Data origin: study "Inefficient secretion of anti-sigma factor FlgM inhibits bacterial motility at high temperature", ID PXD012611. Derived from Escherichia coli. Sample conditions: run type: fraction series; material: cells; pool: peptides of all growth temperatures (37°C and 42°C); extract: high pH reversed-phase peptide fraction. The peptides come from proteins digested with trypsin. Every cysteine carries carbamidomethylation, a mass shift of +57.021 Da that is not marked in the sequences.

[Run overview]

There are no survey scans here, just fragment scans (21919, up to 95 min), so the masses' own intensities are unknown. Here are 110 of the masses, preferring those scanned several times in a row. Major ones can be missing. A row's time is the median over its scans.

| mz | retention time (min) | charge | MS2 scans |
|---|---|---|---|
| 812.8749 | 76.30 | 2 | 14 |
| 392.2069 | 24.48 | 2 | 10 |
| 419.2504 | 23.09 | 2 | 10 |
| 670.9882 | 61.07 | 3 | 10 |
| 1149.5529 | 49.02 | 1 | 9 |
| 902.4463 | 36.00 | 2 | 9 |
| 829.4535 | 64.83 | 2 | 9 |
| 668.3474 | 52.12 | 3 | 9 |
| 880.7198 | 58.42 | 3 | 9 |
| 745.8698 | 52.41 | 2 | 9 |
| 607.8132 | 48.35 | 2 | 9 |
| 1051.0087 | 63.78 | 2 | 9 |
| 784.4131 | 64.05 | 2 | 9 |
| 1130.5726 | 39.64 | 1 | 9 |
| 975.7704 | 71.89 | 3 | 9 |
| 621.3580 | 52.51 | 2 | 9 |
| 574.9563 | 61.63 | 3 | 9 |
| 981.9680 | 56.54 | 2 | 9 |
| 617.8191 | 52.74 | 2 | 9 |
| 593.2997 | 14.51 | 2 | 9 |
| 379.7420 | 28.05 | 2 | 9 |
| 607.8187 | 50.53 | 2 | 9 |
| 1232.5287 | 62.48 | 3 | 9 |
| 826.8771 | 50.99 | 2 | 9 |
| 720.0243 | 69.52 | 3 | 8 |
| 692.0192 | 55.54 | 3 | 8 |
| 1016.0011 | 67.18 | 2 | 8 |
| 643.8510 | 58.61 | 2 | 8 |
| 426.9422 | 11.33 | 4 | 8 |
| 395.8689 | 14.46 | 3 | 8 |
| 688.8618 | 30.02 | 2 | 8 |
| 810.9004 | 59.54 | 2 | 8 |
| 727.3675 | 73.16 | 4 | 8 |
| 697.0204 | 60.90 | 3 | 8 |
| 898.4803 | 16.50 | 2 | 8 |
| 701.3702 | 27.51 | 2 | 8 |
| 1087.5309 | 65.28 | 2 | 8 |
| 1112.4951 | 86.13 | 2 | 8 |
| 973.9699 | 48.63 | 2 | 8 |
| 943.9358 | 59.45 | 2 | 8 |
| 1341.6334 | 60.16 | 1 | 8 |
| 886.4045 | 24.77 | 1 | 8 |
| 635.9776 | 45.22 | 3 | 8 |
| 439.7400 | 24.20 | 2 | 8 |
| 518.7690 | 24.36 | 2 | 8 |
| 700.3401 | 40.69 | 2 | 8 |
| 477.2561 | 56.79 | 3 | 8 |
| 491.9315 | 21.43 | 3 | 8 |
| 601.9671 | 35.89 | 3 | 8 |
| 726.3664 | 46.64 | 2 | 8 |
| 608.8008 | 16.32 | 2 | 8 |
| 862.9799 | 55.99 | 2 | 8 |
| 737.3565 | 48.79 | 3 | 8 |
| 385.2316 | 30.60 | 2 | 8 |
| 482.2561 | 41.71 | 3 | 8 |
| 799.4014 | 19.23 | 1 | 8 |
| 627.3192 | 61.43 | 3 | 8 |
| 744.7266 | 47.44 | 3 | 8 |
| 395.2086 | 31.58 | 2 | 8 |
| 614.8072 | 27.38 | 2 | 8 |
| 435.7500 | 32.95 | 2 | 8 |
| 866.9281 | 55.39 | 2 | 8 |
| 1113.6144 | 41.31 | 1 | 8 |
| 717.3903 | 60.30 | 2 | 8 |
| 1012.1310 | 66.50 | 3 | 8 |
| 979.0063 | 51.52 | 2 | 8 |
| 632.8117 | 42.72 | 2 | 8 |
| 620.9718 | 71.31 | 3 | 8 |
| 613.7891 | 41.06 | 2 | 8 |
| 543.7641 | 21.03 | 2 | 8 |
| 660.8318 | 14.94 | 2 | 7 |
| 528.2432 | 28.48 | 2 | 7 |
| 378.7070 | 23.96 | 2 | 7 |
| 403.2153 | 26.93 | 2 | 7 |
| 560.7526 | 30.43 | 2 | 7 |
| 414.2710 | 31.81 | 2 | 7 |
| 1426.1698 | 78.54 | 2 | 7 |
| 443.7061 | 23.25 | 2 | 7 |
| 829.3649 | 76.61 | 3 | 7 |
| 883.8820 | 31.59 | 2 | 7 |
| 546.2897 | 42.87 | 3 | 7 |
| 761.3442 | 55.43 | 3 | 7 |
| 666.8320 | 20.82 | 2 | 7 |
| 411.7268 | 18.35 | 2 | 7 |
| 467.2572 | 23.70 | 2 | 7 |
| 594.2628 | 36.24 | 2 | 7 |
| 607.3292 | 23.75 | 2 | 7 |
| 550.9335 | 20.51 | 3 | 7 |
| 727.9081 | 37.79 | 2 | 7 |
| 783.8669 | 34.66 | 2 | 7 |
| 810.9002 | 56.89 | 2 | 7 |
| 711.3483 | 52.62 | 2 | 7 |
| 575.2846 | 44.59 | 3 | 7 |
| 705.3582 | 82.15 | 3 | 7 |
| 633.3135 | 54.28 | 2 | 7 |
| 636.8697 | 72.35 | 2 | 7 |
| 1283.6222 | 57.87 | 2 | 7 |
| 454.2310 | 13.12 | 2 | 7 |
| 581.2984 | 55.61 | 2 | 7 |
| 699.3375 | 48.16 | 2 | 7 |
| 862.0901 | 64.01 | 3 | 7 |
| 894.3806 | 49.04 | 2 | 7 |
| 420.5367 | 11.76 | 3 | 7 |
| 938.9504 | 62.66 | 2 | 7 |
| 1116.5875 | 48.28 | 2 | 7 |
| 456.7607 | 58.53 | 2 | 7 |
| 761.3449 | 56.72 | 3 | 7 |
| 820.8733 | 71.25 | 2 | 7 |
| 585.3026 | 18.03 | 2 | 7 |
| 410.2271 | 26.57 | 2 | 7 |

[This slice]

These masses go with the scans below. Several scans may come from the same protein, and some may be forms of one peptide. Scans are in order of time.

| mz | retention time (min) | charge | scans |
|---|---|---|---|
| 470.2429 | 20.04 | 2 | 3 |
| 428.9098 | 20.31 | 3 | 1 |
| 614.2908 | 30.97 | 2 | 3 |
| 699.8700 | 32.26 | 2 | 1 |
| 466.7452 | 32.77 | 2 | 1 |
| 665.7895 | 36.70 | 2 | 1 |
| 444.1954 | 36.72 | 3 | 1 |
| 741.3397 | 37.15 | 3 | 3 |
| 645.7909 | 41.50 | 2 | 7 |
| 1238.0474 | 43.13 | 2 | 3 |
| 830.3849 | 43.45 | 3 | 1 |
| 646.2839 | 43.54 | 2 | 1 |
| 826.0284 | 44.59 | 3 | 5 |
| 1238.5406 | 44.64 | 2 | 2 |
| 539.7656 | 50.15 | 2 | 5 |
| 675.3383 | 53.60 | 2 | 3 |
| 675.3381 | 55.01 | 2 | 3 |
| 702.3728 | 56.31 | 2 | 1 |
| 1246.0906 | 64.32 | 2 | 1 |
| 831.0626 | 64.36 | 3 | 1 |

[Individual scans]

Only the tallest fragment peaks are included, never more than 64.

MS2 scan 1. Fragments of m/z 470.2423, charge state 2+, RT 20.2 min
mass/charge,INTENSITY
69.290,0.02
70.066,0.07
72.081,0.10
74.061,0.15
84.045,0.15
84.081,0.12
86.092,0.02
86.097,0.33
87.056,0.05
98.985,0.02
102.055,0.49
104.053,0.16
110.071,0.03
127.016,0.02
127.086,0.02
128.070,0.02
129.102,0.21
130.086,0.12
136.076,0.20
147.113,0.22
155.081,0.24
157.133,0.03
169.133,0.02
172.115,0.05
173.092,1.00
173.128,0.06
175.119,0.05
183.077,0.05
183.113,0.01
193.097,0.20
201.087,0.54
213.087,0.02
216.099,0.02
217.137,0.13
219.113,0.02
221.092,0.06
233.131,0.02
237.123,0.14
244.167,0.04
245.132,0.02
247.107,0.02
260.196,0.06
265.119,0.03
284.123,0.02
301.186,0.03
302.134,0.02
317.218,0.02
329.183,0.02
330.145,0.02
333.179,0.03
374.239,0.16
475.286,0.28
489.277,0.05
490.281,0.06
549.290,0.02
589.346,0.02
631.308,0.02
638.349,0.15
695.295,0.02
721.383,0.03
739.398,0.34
Top hit: AETYTGGLK (firm)
Source protein: Outer membrane porin C (ompC, P06996)
Fragment ions:
74.061  immonium T
84.045  immonium E-H2O
84.081  immonium K-NH3
86.097  immonium L/I
102.055  immonium E
129.102  y1-H2O+
130.086  y1-NH3+
136.076  immonium Y
147.113  y1+
173.092  a2+
183.077  b2-H2O+
201.087  b2+
216.099  TGG internal
237.123  TY-CO internal
247.107  TY-H2O internal
260.196  y2+
265.119  TY internal
284.123  b3-H2O+
302.134  b3+
317.218  y3+
329.183  TGGL internal
374.239  y4+
475.286  y5+
638.349  y6+
721.383  y7-H2O+
739.398  y7+

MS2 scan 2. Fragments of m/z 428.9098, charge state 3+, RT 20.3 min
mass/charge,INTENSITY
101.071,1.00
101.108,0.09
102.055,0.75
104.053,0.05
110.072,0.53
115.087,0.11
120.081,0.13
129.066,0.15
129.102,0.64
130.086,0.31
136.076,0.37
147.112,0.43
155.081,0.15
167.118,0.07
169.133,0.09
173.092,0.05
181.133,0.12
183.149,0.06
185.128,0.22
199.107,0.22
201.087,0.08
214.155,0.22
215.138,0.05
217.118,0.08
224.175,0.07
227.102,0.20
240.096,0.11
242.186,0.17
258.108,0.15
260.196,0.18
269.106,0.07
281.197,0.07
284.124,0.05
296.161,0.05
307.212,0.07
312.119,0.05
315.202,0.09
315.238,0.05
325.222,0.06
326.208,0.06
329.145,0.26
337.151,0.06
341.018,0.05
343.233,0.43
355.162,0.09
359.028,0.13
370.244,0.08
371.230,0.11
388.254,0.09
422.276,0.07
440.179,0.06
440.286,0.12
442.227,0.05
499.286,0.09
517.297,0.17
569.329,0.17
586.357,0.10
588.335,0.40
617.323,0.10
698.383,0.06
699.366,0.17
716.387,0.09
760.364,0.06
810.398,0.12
Top hit: KLTPEQAEQIK (firm)
Source protein: Oxygen-insensitive NAD(P)H nitroreductase (nfsB, P38489)
Fragment ions:
101.071  immonium Q
101.108  a1+
102.055  immonium E
129.102  y1-H2O+
130.086  y1-NH3+
147.112  y1+
224.175  b2-H2O+
242.186  b2+
260.196  y2+
315.238  a3+
325.222  b3-H2O+
326.208  b3-NH3+
329.145  EQA internal
337.151  PEQ-H2O internal
343.233  b3+
355.162  PEQ internal
370.244  y3-H2O+
371.230  y3-NH3+
388.254  y3+
422.276  b4-H2O+
440.286  b4+
442.227  AEQI internal
499.286  y4-H2O+
517.297  y4+
569.329  b5+
588.335  y5+
698.383  y6-H2O+
699.366  y6-NH3+
716.387  y6+

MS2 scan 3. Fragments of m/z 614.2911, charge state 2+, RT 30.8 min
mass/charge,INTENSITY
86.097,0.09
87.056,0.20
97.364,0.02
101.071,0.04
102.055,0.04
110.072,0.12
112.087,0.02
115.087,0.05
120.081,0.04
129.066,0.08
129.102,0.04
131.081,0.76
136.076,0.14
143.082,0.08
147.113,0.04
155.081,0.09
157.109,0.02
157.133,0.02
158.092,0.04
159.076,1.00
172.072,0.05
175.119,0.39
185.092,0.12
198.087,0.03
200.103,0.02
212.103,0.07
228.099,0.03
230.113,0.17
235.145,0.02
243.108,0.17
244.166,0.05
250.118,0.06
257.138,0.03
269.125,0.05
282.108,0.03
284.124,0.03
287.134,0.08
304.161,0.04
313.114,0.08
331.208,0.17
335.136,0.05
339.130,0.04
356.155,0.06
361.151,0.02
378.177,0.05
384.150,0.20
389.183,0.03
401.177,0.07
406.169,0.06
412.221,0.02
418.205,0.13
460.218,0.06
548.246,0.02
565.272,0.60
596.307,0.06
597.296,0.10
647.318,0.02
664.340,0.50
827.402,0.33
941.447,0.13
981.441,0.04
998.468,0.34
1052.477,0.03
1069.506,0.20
Top hit: SAAGNYVFNER (firm)
Source protein: Oxygen-insensitive NAD(P)H nitroreductase (nfsB, P38489)
Fragment ions:
87.056  immonium N
101.071  AG-CO internal
102.055  immonium E
112.087  immonium R-NH3
115.087  AA-CO internal
120.081  immonium F
129.066  AG internal
131.081  a2+
136.076  immonium Y
143.082  AA internal
157.109  y1-H2O+
158.092  y1-NH3+
159.076  b2+
172.072  GN internal
175.119  y1+
200.103  AAG internal
212.103  b3-H2O+
230.113  b3+
243.108  AGN internal
269.125  b4-H2O+
287.134  b4+
304.161  y2+
335.136  GNY internal
384.150  b5-NH3+
401.177  b5+
406.169  AGNY internal
418.205  y3+
548.246  y4-NH3+
565.272  y4+
647.318  y5-NH3+
664.340  y5+
827.402  y6+
941.447  y7+
981.441  y8-NH3+
998.468  y8+
1052.477  y9-NH3+
1069.506  y9+

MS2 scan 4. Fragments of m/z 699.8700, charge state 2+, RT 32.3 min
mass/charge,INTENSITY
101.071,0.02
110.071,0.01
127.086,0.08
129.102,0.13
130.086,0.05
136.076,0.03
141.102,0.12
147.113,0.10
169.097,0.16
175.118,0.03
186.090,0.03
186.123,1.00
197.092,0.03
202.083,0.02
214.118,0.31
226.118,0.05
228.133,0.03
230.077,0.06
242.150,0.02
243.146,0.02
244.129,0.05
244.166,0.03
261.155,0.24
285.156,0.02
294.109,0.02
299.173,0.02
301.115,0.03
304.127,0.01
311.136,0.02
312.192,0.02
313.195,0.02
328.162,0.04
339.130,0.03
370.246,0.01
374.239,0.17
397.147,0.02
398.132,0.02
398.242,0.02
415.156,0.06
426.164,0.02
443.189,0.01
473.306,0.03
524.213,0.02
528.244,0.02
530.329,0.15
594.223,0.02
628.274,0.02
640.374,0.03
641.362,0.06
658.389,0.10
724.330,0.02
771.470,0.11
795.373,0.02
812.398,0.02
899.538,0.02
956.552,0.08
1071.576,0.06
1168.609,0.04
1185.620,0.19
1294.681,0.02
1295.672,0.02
Top hit: NVNDGQIQGVINK (firm)
Source protein: Putative lipoprotein AcfD homolog (yghJ, P0CK95)
Fragment ions:
101.071  immonium Q
129.102  y1-H2O+
130.086  y1-NH3+
147.113  y1+
186.123  a2+
197.092  b2-NH3+
202.083  ND-CO internal
214.118  b2+
228.133  IN internal
230.077  ND internal
242.150  QI internal
243.146  y2-H2O+
244.129  y2-NH3+
261.155  y2+
285.156  QGV internal
299.173  GQI internal
301.115  DGQ internal
311.136  b3-NH3+
328.162  b3+
374.239  y3+
398.242  IQGV internal
415.156  NDGQ internal
426.164  b4-NH3+
443.189  b4+
473.306  y4+
530.329  y5+
628.274  b6+
641.362  y6-NH3+
658.389  y6+
724.330  b7-NH3+
771.470  y7+
899.538  y8+
956.552  y9+
1071.576  y10+
1185.620  y11+

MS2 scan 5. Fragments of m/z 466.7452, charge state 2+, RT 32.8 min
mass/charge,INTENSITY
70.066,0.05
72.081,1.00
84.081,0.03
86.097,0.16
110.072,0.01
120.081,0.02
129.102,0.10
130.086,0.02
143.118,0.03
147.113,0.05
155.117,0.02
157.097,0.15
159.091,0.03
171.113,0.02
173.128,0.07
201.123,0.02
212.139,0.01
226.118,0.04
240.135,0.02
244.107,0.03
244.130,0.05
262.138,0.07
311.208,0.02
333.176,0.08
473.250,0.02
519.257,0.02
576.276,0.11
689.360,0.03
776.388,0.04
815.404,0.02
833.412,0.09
Top hit: VGSLGWAN(+0.98)K (firm)
Source protein: Outer membrane porin C (ompC, P06996)
Fragment ions:
72.081  immonium V
84.081  immonium K-NH3
86.097  immonium L/I
129.102  a2+
130.086  y1-NH3+
143.118  LG-CO internal
147.113  y1+
157.097  b2+
159.091  immonium W
171.113  LG internal
173.128  SL-CO internal
201.123  SL internal
226.118  b3-H2O+
244.107  GW internal
244.130  b3+
262.138  y2+
333.176  y3+
519.257  y4+
576.276  y5+
689.360  y6+
776.388  y7+
815.404  y8-H2O+
833.412  y8+

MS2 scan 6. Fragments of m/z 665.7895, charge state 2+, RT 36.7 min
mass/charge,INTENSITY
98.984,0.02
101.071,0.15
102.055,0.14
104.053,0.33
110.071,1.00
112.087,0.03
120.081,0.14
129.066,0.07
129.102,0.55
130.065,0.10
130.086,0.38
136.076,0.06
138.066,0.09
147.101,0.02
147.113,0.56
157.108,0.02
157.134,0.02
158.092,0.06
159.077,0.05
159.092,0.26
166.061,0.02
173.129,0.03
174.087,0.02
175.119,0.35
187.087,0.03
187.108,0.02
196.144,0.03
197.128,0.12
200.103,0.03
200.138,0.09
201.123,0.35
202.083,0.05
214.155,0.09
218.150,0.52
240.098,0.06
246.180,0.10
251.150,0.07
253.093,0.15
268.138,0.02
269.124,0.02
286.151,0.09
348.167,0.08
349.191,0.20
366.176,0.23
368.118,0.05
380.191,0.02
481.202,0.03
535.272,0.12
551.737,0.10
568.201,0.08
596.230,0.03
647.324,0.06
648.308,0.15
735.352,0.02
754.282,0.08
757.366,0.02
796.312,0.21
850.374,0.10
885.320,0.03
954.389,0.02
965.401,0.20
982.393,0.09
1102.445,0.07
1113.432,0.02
Top hit: DLHDDAEWMAK (firm)
Source protein: Oxygen-insensitive NAD(P)H nitroreductase (nfsB, P38489)
Fragment ions:
102.055  immonium E
104.053  immonium M
110.071  immonium H
129.102  y1-H2O+
130.086  y1-NH3+
147.113  y1+
159.092  immonium W
200.138  y2-H2O+
201.123  a2+
218.150  y2+
251.150  LH internal
253.093  HD internal
348.167  b3-H2O+
349.191  y3+
366.176  b3+
368.118  HDD internal
481.202  b4+
535.272  y4+
551.737  y9++
596.230  b5+
735.352  y6+
796.312  b7+
850.374  y7+
954.389  a8+
965.401  y8+
982.393  b8+
1102.445  y9+
1113.432  b9+

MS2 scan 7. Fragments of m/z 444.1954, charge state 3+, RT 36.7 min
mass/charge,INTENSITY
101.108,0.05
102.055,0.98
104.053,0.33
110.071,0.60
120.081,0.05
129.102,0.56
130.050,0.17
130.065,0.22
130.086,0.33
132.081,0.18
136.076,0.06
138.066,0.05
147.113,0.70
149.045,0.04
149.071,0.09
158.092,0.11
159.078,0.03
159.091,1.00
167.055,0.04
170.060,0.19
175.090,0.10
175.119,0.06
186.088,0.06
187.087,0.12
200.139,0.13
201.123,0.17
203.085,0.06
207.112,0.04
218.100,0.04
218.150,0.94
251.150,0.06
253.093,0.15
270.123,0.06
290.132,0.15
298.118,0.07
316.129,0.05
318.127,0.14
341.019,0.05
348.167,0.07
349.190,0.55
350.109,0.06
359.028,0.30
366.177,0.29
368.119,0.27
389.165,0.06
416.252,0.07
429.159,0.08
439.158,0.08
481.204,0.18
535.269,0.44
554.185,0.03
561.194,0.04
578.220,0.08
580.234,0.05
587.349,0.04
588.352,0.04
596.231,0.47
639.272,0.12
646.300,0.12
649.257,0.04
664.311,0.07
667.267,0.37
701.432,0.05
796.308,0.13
The same neutral mass as scan 6, at another charge and at about the same time. The peaks in common include that scan's b3+, b4+, b5+, b7+, y1+, y2+, y3+ and y4+.
Top hit: DLHDDAEWMAK (firm)
Source protein: Oxygen-insensitive NAD(P)H nitroreductase (nfsB, P38489)
Fragment ions:
101.108  immonium K
102.055  immonium E
104.053  immonium M
110.071  immonium H
129.102  y1-H2O+
130.086  y1-NH3+
147.113  y1+
159.091  immonium W
175.090  MA-CO internal
200.139  y2-H2O+
201.123  a2+
203.085  MA internal
218.150  y2+
251.150  LH internal
253.093  HD internal
290.132  WM-CO internal
298.118  EW-H2O internal
316.129  EW internal
318.127  WM internal
348.167  b3-H2O+
349.190  y3+
366.177  b3+
368.119  HDD internal
389.165  WMA internal
439.158  HDDA internal
481.204  b4+
535.269  y4+
578.220  b5-H2O+
596.231  b5+
639.272  a6+
646.300  y5-H2O+
649.257  b6-H2O+
664.311  y5+
667.267  b6+
796.308  b7+

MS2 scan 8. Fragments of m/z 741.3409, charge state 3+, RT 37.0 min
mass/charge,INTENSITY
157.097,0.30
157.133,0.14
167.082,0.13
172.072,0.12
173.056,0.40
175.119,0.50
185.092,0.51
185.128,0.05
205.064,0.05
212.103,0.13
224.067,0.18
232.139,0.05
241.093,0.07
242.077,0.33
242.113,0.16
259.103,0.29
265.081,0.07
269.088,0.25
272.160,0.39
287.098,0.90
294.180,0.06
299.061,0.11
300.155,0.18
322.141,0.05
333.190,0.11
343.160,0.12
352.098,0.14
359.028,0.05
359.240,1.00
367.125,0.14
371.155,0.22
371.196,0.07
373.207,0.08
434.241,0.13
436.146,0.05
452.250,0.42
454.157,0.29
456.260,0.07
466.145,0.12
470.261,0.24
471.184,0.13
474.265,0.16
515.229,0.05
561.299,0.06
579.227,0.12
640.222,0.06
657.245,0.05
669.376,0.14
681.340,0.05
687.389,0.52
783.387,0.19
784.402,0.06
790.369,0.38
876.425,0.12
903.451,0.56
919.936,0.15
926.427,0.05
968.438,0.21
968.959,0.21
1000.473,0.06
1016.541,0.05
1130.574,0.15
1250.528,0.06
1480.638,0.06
Top hit: N(+0.98)GNPSGEGFTSGVTNN(+0.98)GRDALR (tentative) / NGN(+0.98)PSGEGFTSGVTNN(+0.98)GRDALR (speculative)
The site of the modification is ambiguous.
Source protein: Outer membrane porin C (ompC, P06996)
Fragment ions, assuming the first:
157.097  GV internal
157.133  AL-CO internal
167.082  PS-H2O internal
172.072  GN internal
173.056  b2+
175.119  y1+
185.092  PS internal
185.128  AL internal
212.103  NP internal
242.113  PSG internal
259.103  a3+
269.088  b3-H2O+
287.098  b3+
300.155  DAL internal
359.240  y3+
367.125  b4-NH3+
371.155  PSGE internal
454.157  b5-NH3+
456.260  y4-H2O+
471.184  b5+
474.265  y4+
640.222  b7-NH3+
657.245  b7+
669.376  y6-H2O+
681.340  y13++
687.389  y6+
783.387  y15++
784.402  y7-H2O+
876.425  y17++
919.936  y18++
1000.473  y9-NH3+

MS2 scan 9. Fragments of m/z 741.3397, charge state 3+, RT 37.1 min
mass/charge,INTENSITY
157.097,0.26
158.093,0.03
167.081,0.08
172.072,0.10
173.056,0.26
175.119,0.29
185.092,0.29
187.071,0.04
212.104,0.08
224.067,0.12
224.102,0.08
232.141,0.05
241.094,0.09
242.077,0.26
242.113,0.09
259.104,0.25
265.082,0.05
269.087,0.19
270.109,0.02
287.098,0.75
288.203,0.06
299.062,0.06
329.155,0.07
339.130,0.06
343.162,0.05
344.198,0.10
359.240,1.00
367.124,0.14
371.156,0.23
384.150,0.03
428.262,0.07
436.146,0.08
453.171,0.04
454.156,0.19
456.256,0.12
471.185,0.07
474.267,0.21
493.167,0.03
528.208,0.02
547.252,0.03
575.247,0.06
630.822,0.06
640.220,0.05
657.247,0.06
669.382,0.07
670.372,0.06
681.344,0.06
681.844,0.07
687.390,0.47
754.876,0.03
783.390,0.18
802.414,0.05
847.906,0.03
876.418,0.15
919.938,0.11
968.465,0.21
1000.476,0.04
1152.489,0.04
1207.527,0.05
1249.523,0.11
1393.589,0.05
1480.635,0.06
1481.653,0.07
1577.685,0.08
Top hit: N(+0.98)GNPSGEGFTSGVTNN(+0.98)GRDALR (good) / NGN(+0.98)PSGEGFTSGVTNN(+0.98)GRDALR (speculative)
The site of the modification is ambiguous.
Source protein: Outer membrane porin C (ompC, P06996)
Fragment ions, assuming the first:
157.097  GV internal
158.093  y1-NH3+
167.081  PS-H2O internal
172.072  GN internal
173.056  b2+
175.119  y1+
185.092  PS internal
187.071  GE internal
212.104  NP internal
224.102  PSG-H2O internal
242.113  PSG internal
259.104  a3+
269.087  b3-H2O+
287.098  b3+
288.203  y2+
329.155  N(+0.98)GR internal
344.198  y6++
359.240  y3+
367.124  b4-NH3+
371.156  PSGE internal
384.150  b4+
453.171  b5-H2O+
454.156  b5-NH3+
456.256  y4-H2O+
471.185  b5+
474.267  y4+
528.208  b6+
575.247  PSGEGF internal
630.822  y12++
640.220  b7-NH3+
657.247  b7+
669.382  y6-H2O+
670.372  y6-NH3+
681.344  y13++
681.844  y13++ M+1
687.390  y6+
754.876  y14++
783.390  y15++
802.414  y7+
847.906  y16++
876.418  y17++
919.938  y18++
968.465  y19++
1000.476  y9-NH3+

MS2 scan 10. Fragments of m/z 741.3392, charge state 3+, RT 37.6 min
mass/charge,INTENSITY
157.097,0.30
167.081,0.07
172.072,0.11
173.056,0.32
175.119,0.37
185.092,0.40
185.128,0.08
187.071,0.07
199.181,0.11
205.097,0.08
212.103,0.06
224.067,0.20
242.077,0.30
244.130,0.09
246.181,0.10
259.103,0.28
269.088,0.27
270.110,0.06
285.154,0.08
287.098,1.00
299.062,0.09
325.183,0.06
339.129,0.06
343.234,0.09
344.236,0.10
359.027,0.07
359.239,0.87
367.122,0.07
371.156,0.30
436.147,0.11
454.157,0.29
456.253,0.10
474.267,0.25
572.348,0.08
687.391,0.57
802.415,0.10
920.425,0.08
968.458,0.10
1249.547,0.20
The same precursor as scan 9 and at about the same time. The peaks in common include scan 9's b2+, b3+, y1+, y3+, y4+, y6+, y7+ and y19++.
Top hit: N(+0.98)GNPSGEGFTSGVTNN(+0.98)GRDALR (fair) / NGN(+0.98)PSGEGFTSGVTNN(+0.98)GRDALR (speculative)
The site of the modification is ambiguous.
Source protein: Outer membrane porin C (ompC, P06996)
Fragment ions, assuming the first:
157.097  GV internal
167.081  PS-H2O internal
172.072  GN internal
173.056  b2+
175.119  y1+
185.092  PS internal
185.128  AL internal
187.071  GE internal
205.097  GF internal
212.103  NP internal
244.130  SGV internal
259.103  a3+
269.088  b3-H2O+
287.098  b3+
359.239  y3+
367.122  b4-NH3+
371.156  PSGE internal
454.157  b5-NH3+
456.253  y4-H2O+
474.267  y4+
687.391  y6+
802.415  y7+
968.458  y19++

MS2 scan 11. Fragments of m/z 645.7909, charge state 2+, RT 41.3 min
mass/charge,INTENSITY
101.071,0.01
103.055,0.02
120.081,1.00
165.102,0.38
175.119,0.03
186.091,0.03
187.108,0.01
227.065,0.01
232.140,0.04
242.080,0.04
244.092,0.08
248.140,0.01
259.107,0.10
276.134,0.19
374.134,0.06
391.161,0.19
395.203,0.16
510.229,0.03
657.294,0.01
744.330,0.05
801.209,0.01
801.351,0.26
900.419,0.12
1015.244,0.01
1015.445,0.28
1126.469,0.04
Top hit: FQDVGSFDYGR (firm)
Source protein: Outer membrane porin C (ompC, P06996)
Fragment ions:
101.071  immonium Q
120.081  immonium F
175.119  y1+
232.140  y2+
244.092  QD internal
248.140  a2+
259.107  b2-NH3+
276.134  b2+
374.134  b3-NH3+
391.161  b3+
395.203  y3+
510.229  y4+
657.294  y5+
744.330  y6+
801.351  y7+
900.419  y8+
1015.445  y9+
1126.469  y10-NH3+

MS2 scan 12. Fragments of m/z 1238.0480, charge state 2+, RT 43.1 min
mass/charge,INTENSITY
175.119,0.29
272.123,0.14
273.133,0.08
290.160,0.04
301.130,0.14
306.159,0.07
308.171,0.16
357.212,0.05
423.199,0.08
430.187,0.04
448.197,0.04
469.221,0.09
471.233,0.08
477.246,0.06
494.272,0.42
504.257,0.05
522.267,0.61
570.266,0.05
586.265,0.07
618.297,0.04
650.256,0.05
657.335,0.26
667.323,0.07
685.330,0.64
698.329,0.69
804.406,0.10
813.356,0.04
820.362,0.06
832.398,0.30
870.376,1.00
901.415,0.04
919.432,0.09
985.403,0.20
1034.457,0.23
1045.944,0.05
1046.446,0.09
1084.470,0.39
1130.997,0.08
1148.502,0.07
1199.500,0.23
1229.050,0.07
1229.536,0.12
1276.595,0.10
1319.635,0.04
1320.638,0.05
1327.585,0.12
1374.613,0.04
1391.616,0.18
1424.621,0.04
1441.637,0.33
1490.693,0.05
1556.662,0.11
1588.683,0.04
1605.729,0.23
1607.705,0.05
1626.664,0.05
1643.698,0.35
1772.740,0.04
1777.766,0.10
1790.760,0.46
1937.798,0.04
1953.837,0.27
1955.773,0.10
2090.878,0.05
Top hit: VDGLHYFSDNKDVDGDQTYMR (firm)
Source protein: Outer membrane porin C (ompC, P06996)
Fragment ions:
175.119  y1+
272.123  b3+
273.133  HY-CO internal
301.130  HY internal
306.159  y2+
308.171  GLH internal
423.199  DGLH internal
448.197  HYF internal
469.221  y3+
471.233  GLHY internal
494.272  a5+
504.257  b5-H2O+
522.267  b5+
570.266  y4+
657.335  a6+
667.323  b6-H2O+
685.330  b6+
698.329  y5+
804.406  a7+
813.356  y6+
832.398  b7+
870.376  y7+
901.415  b8-H2O+
919.432  b8+
985.403  y8+
1034.457  b9+
1045.944  y17++
1046.446  y17++ M+1
1084.470  y9+
1130.997  y19++
1148.502  b10+
1199.500  y10+
1229.050  precursor-H2O++
1229.536  precursor-NH3++
1276.595  b11+
1327.585  y11+
1391.616  b12+
1424.621  y12-NH3+
1441.637  y12+
1490.693  b13+
1556.662  y13+
1588.683  b14-NH3+
1605.729  b14+
1626.664  y14-NH3+
1643.698  y14+
1772.740  y15-H2O+
1777.766  b16+
1790.760  y15+
1953.837  y16+
2090.878  y17+

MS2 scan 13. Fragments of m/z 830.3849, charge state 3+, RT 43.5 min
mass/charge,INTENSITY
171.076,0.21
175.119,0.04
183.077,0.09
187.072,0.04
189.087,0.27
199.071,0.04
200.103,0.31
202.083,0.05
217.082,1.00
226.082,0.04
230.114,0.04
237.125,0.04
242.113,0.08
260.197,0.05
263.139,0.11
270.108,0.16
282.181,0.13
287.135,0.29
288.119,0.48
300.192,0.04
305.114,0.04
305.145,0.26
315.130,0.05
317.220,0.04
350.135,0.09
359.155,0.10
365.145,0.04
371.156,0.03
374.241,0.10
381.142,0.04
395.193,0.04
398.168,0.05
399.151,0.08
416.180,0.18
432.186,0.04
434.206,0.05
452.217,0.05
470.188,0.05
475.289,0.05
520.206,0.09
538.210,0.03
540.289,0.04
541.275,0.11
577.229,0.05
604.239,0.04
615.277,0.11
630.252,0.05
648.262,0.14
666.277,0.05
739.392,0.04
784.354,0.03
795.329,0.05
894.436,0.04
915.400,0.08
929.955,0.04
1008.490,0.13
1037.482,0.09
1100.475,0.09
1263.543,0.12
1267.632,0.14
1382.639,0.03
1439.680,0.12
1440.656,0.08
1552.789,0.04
Top hit: TDAQN(+0.98)TAAYIGN(+0.98)GDRAETYTGGLK (speculative)
Source protein: Outer membrane porin C (ompC, P06996), if the peptide is right
Fragment ions:
187.072  DA internal
189.087  a2+
199.071  b2-H2O+
200.103  AQ internal
217.082  b2+
260.197  y2+
270.108  b3-H2O+
288.119  b3+
300.192  y3-NH3+
315.130  DAQ internal
317.220  y3+
359.155  N(+0.98)TAA internal
374.241  y4+
398.168  b4-H2O+
399.151  b4-NH3+
416.180  b4+
475.289  y5+
739.392  y7+
1037.482  y20++
1267.632  y12+
1382.639  y13+
1439.680  y14+
1552.789  y15+

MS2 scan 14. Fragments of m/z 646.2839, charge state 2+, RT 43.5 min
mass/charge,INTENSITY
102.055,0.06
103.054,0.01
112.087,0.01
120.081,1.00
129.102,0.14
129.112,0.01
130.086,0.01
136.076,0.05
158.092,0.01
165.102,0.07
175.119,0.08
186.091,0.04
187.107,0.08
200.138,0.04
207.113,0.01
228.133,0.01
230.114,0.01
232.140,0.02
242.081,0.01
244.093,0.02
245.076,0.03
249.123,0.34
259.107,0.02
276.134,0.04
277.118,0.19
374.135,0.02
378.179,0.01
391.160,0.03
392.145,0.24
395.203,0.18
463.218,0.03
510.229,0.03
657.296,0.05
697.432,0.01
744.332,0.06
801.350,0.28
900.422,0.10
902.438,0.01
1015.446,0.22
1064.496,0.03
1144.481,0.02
Against scan 11, this peptide measures about 0.99 Da heavier. Recurring here: that scan's y2+, y3+, y4+, y5+, y6+, y7+, y8+ and y9+. Shifted by that mass: that scan's b2+ to 277.118, b3+ to 392.145.
Top hit: FQ(+0.98)DVGSFDYGR (firm)
Source protein: Outer membrane porin C (ompC, P06996)
Fragment ions:
112.087  immonium R-NH3
120.081  immonium F
129.112  immonium R
136.076  immonium Y
158.092  y1-NH3+
175.119  y1+
232.140  y2+
245.076  Q(+0.98)D internal
249.123  a2+
259.107  b2-H2O+
277.118  b2+
374.135  b3-H2O+
378.179  y3-NH3+
392.145  b3+
395.203  y3+
510.229  y4+
657.296  y5+
744.332  y6+
801.350  y7+
900.422  y8+
1015.446  y9+
1144.481  y10+

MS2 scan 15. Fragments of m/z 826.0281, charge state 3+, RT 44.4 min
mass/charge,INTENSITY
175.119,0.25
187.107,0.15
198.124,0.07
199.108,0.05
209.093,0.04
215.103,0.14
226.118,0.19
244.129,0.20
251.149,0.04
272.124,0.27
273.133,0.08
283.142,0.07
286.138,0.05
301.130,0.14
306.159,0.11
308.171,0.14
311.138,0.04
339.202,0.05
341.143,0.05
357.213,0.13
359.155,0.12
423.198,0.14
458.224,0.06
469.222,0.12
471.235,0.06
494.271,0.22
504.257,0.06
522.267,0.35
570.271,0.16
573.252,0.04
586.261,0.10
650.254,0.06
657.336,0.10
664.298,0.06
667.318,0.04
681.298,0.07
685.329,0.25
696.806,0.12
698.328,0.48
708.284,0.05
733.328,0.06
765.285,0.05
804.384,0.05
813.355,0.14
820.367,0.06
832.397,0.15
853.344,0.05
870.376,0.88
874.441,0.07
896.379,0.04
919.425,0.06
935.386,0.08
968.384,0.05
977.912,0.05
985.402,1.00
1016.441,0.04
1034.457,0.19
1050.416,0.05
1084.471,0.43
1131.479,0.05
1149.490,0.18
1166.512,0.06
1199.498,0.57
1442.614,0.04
Relative to scan 12, the neutral mass is about 0.98 Da heavier. Recurring here: scan 12's y3+, y4+, y5+, y6+, y7+, y8+, y9+ and y10+. Shifted by that mass: scan 12's b10+ to 1149.490, y12+ to 1442.614.
Top hit: VDGLHYFSDN(+0.98)KDVDGDQTYMR (firm)
Source protein: Outer membrane porin C (ompC, P06996)
Fragment ions:
175.119  y1+
187.107  a2+
215.103  b2+
244.129  a3+
251.149  LH internal
272.124  b3+
273.133  HY-CO internal
283.142  YF-CO internal
286.138  DGL internal
301.130  HY internal
306.159  y2+
308.171  GLH internal
311.138  YF internal
359.155  DN(+0.98)K internal
423.198  DGLH internal
458.224  N(+0.98)KDV internal
469.222  y3+
471.235  GLHY internal
494.271  a5+
504.257  b5-H2O+
522.267  b5+
570.271  y4+
657.336  a6+
664.298  y11++
667.318  b6-H2O+
681.298  y5-NH3+
685.329  b6+
696.806  b12++
698.328  y5+
813.355  y6+
832.397  b7+
853.344  y7-NH3+
870.376  y7+
896.379  y15++
919.425  b8+
968.384  y8-NH3+
977.912  y16++
985.402  y8+
1016.441  b9-H2O+
1034.457  b9+
1084.471  y9+
1149.490  b10+
1199.498  y10+
1442.614  y12+

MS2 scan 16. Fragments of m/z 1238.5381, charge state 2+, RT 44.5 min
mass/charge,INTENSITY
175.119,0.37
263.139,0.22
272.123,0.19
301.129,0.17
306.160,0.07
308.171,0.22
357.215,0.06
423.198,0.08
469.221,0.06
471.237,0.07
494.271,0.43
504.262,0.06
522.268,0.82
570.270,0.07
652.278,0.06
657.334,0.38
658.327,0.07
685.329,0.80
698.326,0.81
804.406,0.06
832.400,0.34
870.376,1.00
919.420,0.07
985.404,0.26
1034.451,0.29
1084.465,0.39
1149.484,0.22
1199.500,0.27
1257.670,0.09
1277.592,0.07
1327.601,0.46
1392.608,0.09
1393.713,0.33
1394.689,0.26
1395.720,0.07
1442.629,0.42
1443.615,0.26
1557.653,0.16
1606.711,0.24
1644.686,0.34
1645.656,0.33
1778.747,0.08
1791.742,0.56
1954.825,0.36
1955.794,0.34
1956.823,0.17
Same neutral mass as scan 15, at another charge and at about the same time. The peaks in common include that scan's y3+, y4+, y5+, y7+, y8+, y9+, y10+ and y12+.
Top hit: VDGLHYFSDN(+0.98)KDVDGDQTYMR (firm)
Source protein: Outer membrane porin C (ompC, P06996)
Fragment ions:
175.119  y1+
272.123  b3+
301.129  HY internal
306.160  y2+
308.171  GLH internal
423.198  DGLH internal
469.221  y3+
471.237  GLHY internal
494.271  a5+
504.262  b5-H2O+
522.268  b5+
570.270  y4+
657.334  a6+
685.329  b6+
698.326  y5+
804.406  a7+
832.400  b7+
870.376  y7+
919.420  b8+
985.404  y8+
1034.451  b9+
1084.465  y9+
1149.484  b10+
1199.500  y10+
1277.592  b11+
1327.601  y11+
1392.608  b12+
1442.629  y12+
1557.653  y13+
1606.711  b14+
1644.686  y14+
1778.747  b16+
1791.742  y15+
1954.825  y16+

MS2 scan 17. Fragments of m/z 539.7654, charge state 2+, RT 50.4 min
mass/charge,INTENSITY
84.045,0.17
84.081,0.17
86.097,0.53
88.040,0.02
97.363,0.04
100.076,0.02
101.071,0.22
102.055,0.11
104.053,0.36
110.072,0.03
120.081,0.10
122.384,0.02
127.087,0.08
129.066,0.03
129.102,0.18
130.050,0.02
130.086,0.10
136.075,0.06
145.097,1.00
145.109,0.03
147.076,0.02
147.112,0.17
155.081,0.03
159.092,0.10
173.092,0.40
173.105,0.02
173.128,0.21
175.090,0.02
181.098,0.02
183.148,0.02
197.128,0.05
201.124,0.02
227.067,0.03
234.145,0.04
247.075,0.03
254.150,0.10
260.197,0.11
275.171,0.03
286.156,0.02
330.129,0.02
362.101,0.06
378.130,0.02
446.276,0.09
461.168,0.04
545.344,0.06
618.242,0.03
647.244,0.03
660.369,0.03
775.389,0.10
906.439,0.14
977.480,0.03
Top hit: TAMDDVWLK (firm)
Source protein: Oxygen-insensitive NAD(P)H nitroreductase (nfsB, P38489)
Fragment ions:
84.081  immonium K-NH3
86.097  immonium L/I
88.040  immonium D
104.053  immonium M
129.102  y1-H2O+
130.086  y1-NH3+
145.097  a2+
147.112  y1+
155.081  b2-H2O+
159.092  immonium W
173.092  b2+
247.075  MD internal
260.197  y2+
286.156  VW internal
330.129  DDV internal
362.101  MDD internal
446.276  y3+
461.168  MDDV internal
545.344  y4+
660.369  y5+
775.389  y6+
906.439  y7+
977.480  y8+

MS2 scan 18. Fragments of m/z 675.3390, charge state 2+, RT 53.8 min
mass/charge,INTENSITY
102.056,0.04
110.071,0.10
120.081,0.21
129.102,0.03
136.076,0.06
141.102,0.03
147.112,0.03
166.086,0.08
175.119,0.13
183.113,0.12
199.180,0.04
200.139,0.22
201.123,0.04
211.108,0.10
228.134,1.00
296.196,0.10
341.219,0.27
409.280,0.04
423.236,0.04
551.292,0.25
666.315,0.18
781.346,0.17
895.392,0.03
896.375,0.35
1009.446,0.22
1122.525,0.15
Top hit: INLLDDN(+0.98)QFTR (firm)
Source protein: Outer membrane porin C (ompC, P06996)
Fragment ions:
120.081  immonium F
175.119  y1+
200.139  a2+
211.108  b2-NH3+
228.134  b2+
341.219  b3+
423.236  y3+
551.292  y4+
666.315  y5+
781.346  y6+
896.375  y7+
1009.446  y8+
1122.525  y9+

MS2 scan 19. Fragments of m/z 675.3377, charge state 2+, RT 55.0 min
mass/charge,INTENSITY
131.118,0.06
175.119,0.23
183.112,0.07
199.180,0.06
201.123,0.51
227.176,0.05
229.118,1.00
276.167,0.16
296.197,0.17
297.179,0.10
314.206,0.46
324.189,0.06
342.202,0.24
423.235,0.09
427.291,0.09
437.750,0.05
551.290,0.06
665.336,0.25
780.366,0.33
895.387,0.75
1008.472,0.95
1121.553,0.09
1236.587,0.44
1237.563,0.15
The same precursor as scan 18. A modification may sit on another residue here, which would move the fragments between the two sites. Shared peaks include that scan's y1+, y3+ and y4+.
Top hit: IN(+0.98)LLDDNQFTR (firm)
Source protein: Outer membrane porin C (ompC, P06996)
Fragment ions:
175.119  y1+
199.180  LL-CO internal
201.123  a2+
227.176  LL internal
229.118  b2+
276.167  y2+
314.206  a3+
324.189  b3-H2O+
342.202  b3+
423.235  y3+
551.290  y4+
665.336  y5+
780.366  y6+
895.387  y7+
1008.472  y8+
1121.553  y9+
1236.587  y10+

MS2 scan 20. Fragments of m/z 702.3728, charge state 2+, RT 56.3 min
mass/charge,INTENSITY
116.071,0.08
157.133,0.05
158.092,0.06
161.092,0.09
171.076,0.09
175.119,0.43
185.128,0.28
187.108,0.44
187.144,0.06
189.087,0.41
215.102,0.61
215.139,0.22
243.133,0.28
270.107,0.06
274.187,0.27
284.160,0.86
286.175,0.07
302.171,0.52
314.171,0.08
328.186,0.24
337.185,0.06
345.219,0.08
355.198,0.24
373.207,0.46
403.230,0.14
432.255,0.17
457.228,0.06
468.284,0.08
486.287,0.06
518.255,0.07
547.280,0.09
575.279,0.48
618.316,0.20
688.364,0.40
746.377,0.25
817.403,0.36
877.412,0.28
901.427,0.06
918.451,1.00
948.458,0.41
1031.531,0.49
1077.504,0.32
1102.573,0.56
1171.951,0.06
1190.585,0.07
Top hit: STIALTELGDEVR (firm)
Source protein: Putative lipoprotein AcfD homolog (yghJ, P0CK95)
Fragment ions:
157.133  IA-CO internal
158.092  y1-NH3+
161.092  a2+
171.076  b2-H2O+
175.119  y1+
185.128  IA internal
187.144  TI-CO internal
189.087  b2+
215.139  TI internal
243.133  EL internal
274.187  y2+
284.160  b3-H2O+
286.175  TIA internal
302.171  b3+
355.198  b4-H2O+
373.207  b4+
403.230  y3+
468.284  b5-H2O+
486.287  b5+
518.255  y4+
575.279  y5+
688.364  y6+
817.403  y7+
901.427  y8-NH3+
918.451  y8+
1031.531  y9+
1102.573  y10+
Apparently also in the isolation window: DVLEAMQADSGIR (2+), giving b2+ 215.102, b3+ 328.186, y4+ 432.255, b4+ 457.228, y5+ 547.280, y6+ 618.316, y7+ 746.377, y8+ 877.412, y9+ 948.458, y10+ 1077.504, y11+ 1190.585

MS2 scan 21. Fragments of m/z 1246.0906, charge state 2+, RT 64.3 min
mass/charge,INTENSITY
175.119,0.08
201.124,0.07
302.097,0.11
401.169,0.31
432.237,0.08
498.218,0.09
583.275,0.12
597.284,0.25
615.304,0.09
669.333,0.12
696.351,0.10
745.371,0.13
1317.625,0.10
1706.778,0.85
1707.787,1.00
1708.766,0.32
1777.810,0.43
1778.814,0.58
Top hit: VADDITVAPEYLEESNNQAWAR (good)
Source protein: Putative lipoprotein AcfD homolog (yghJ, P0CK95)
Fragment ions:
175.119  y1+
201.124  TV internal
302.097  ADD internal
401.169  b4+
432.237  y3+
597.284  b6-H2O+
615.304  b6+
696.351  b7-H2O+
745.371  y6+
1317.625  y11+
1706.778  y14+
1707.787  y14+ M+1
1777.810  y15+
1778.814  y15+ M+1

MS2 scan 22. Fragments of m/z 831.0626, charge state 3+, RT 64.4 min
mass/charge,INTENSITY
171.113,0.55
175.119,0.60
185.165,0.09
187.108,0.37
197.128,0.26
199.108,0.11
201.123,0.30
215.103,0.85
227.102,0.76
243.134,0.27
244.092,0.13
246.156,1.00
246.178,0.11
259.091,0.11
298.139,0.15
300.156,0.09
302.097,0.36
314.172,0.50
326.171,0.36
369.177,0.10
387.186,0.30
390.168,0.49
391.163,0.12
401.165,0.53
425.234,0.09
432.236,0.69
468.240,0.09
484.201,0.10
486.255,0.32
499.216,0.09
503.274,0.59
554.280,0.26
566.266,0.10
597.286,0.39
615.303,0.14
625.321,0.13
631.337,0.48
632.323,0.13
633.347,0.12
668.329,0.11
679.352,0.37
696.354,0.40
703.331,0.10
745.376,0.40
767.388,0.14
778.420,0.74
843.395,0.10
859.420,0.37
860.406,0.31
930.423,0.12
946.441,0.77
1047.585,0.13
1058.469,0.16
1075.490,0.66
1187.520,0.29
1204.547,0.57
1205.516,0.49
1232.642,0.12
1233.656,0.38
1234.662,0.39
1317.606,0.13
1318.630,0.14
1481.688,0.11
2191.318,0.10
The same neutral mass as scan 21, in a different charge state and at about the same time. Shared peaks include that scan's b4+, b6+, y1+, y3+, y6+ and y11+.
Top hit: VADDITVAPEYLEESNNQAWAR (firm)
Source protein: Putative lipoprotein AcfD homolog (yghJ, P0CK95)
Fragment ions:
171.113  b2+
175.119  y1+
199.108  PE-CO internal
201.123  TV internal
227.102  PE internal
243.134  LE internal
246.156  y2+
259.091  EE internal
298.139  APE internal
302.097  ADD internal
390.168  PEY internal
401.165  b4+
432.236  y3+
486.255  y4-NH3+
503.274  y4+
597.286  b6-H2O+
615.303  b6+
631.337  y5+
696.354  b7-H2O+
745.376  y6+
767.388  b8-H2O+
859.420  y7+
930.423  y16-NH3++
946.441  y8+
1058.469  y9-NH3+
1075.490  y9+
1187.520  y10-NH3+
1204.547  y10+
1317.606  y11+

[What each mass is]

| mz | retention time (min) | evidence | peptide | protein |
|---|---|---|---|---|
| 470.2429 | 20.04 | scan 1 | AETYTGGLK | ompC |
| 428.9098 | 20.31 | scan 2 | KLTPEQAEQIK | nfsB |
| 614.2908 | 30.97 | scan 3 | SAAGNYVFNER | nfsB |
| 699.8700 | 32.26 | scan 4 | NVNDGQIQGVINK | yghJ |
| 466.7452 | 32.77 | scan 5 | VGSLGWAN(+0.98)K | ompC |
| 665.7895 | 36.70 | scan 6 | DLHDDAEWMAK | nfsB |
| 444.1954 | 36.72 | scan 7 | DLHDDAEWMAK | nfsB |
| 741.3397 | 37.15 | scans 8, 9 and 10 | N(+0.98)GNPSGEGFTSGVTNN(+0.98)GRDALR (site uncertain) | ompC |
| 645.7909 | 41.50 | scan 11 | FQDVGSFDYGR | ompC |
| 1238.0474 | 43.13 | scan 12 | VDGLHYFSDNKDVDGDQTYMR | ompC |
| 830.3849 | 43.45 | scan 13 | TDAQN(+0.98)TAAYIGN(+0.98)GDRAETYTGGLK (only a guess) | ompC, if the peptide is right |
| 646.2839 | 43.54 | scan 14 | FQ(+0.98)DVGSFDYGR | ompC |
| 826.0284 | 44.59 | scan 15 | VDGLHYFSDN(+0.98)KDVDGDQTYMR | ompC |
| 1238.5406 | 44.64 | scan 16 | VDGLHYFSDN(+0.98)KDVDGDQTYMR | ompC |
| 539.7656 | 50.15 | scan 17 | TAMDDVWLK | nfsB |
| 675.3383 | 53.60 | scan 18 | INLLDDN(+0.98)QFTR | ompC |
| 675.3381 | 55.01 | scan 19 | IN(+0.98)LLDDNQFTR | ompC |
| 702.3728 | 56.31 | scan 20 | STIALTELGDEVR | yghJ |
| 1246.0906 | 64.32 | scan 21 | VADDITVAPEYLEESNNQAWAR | yghJ |
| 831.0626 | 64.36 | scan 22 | VADDITVAPEYLEESNNQAWAR | yghJ |

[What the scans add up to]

- Scans 1, 5, 8, 9, 10, 11, 12, 14, 15, 16, 18 and 19: 6 peptides of Outer membrane porin C (ompC, P06996). These scans cover residues 38-58, 103-113, 174-195, 239-247, 268-276 and 339-349 of its 367 residues. Scan 13 may belong here too.
- Scans 2, 3, 6, 7 and 17: 4 peptides of Oxygen-insensitive NAD(P)H nitroreductase (nfsB, P38489). These scans cover residues 21-31, 63-73, 88-96 and 131-141 of its 217 residues.
- Scans 4, 20, 21 and 22: 3 peptides of Putative lipoprotein AcfD homolog (yghJ, P0CK95). These scans cover residues 332-344, 443-455 and 1342-1363 of its 1520 residues.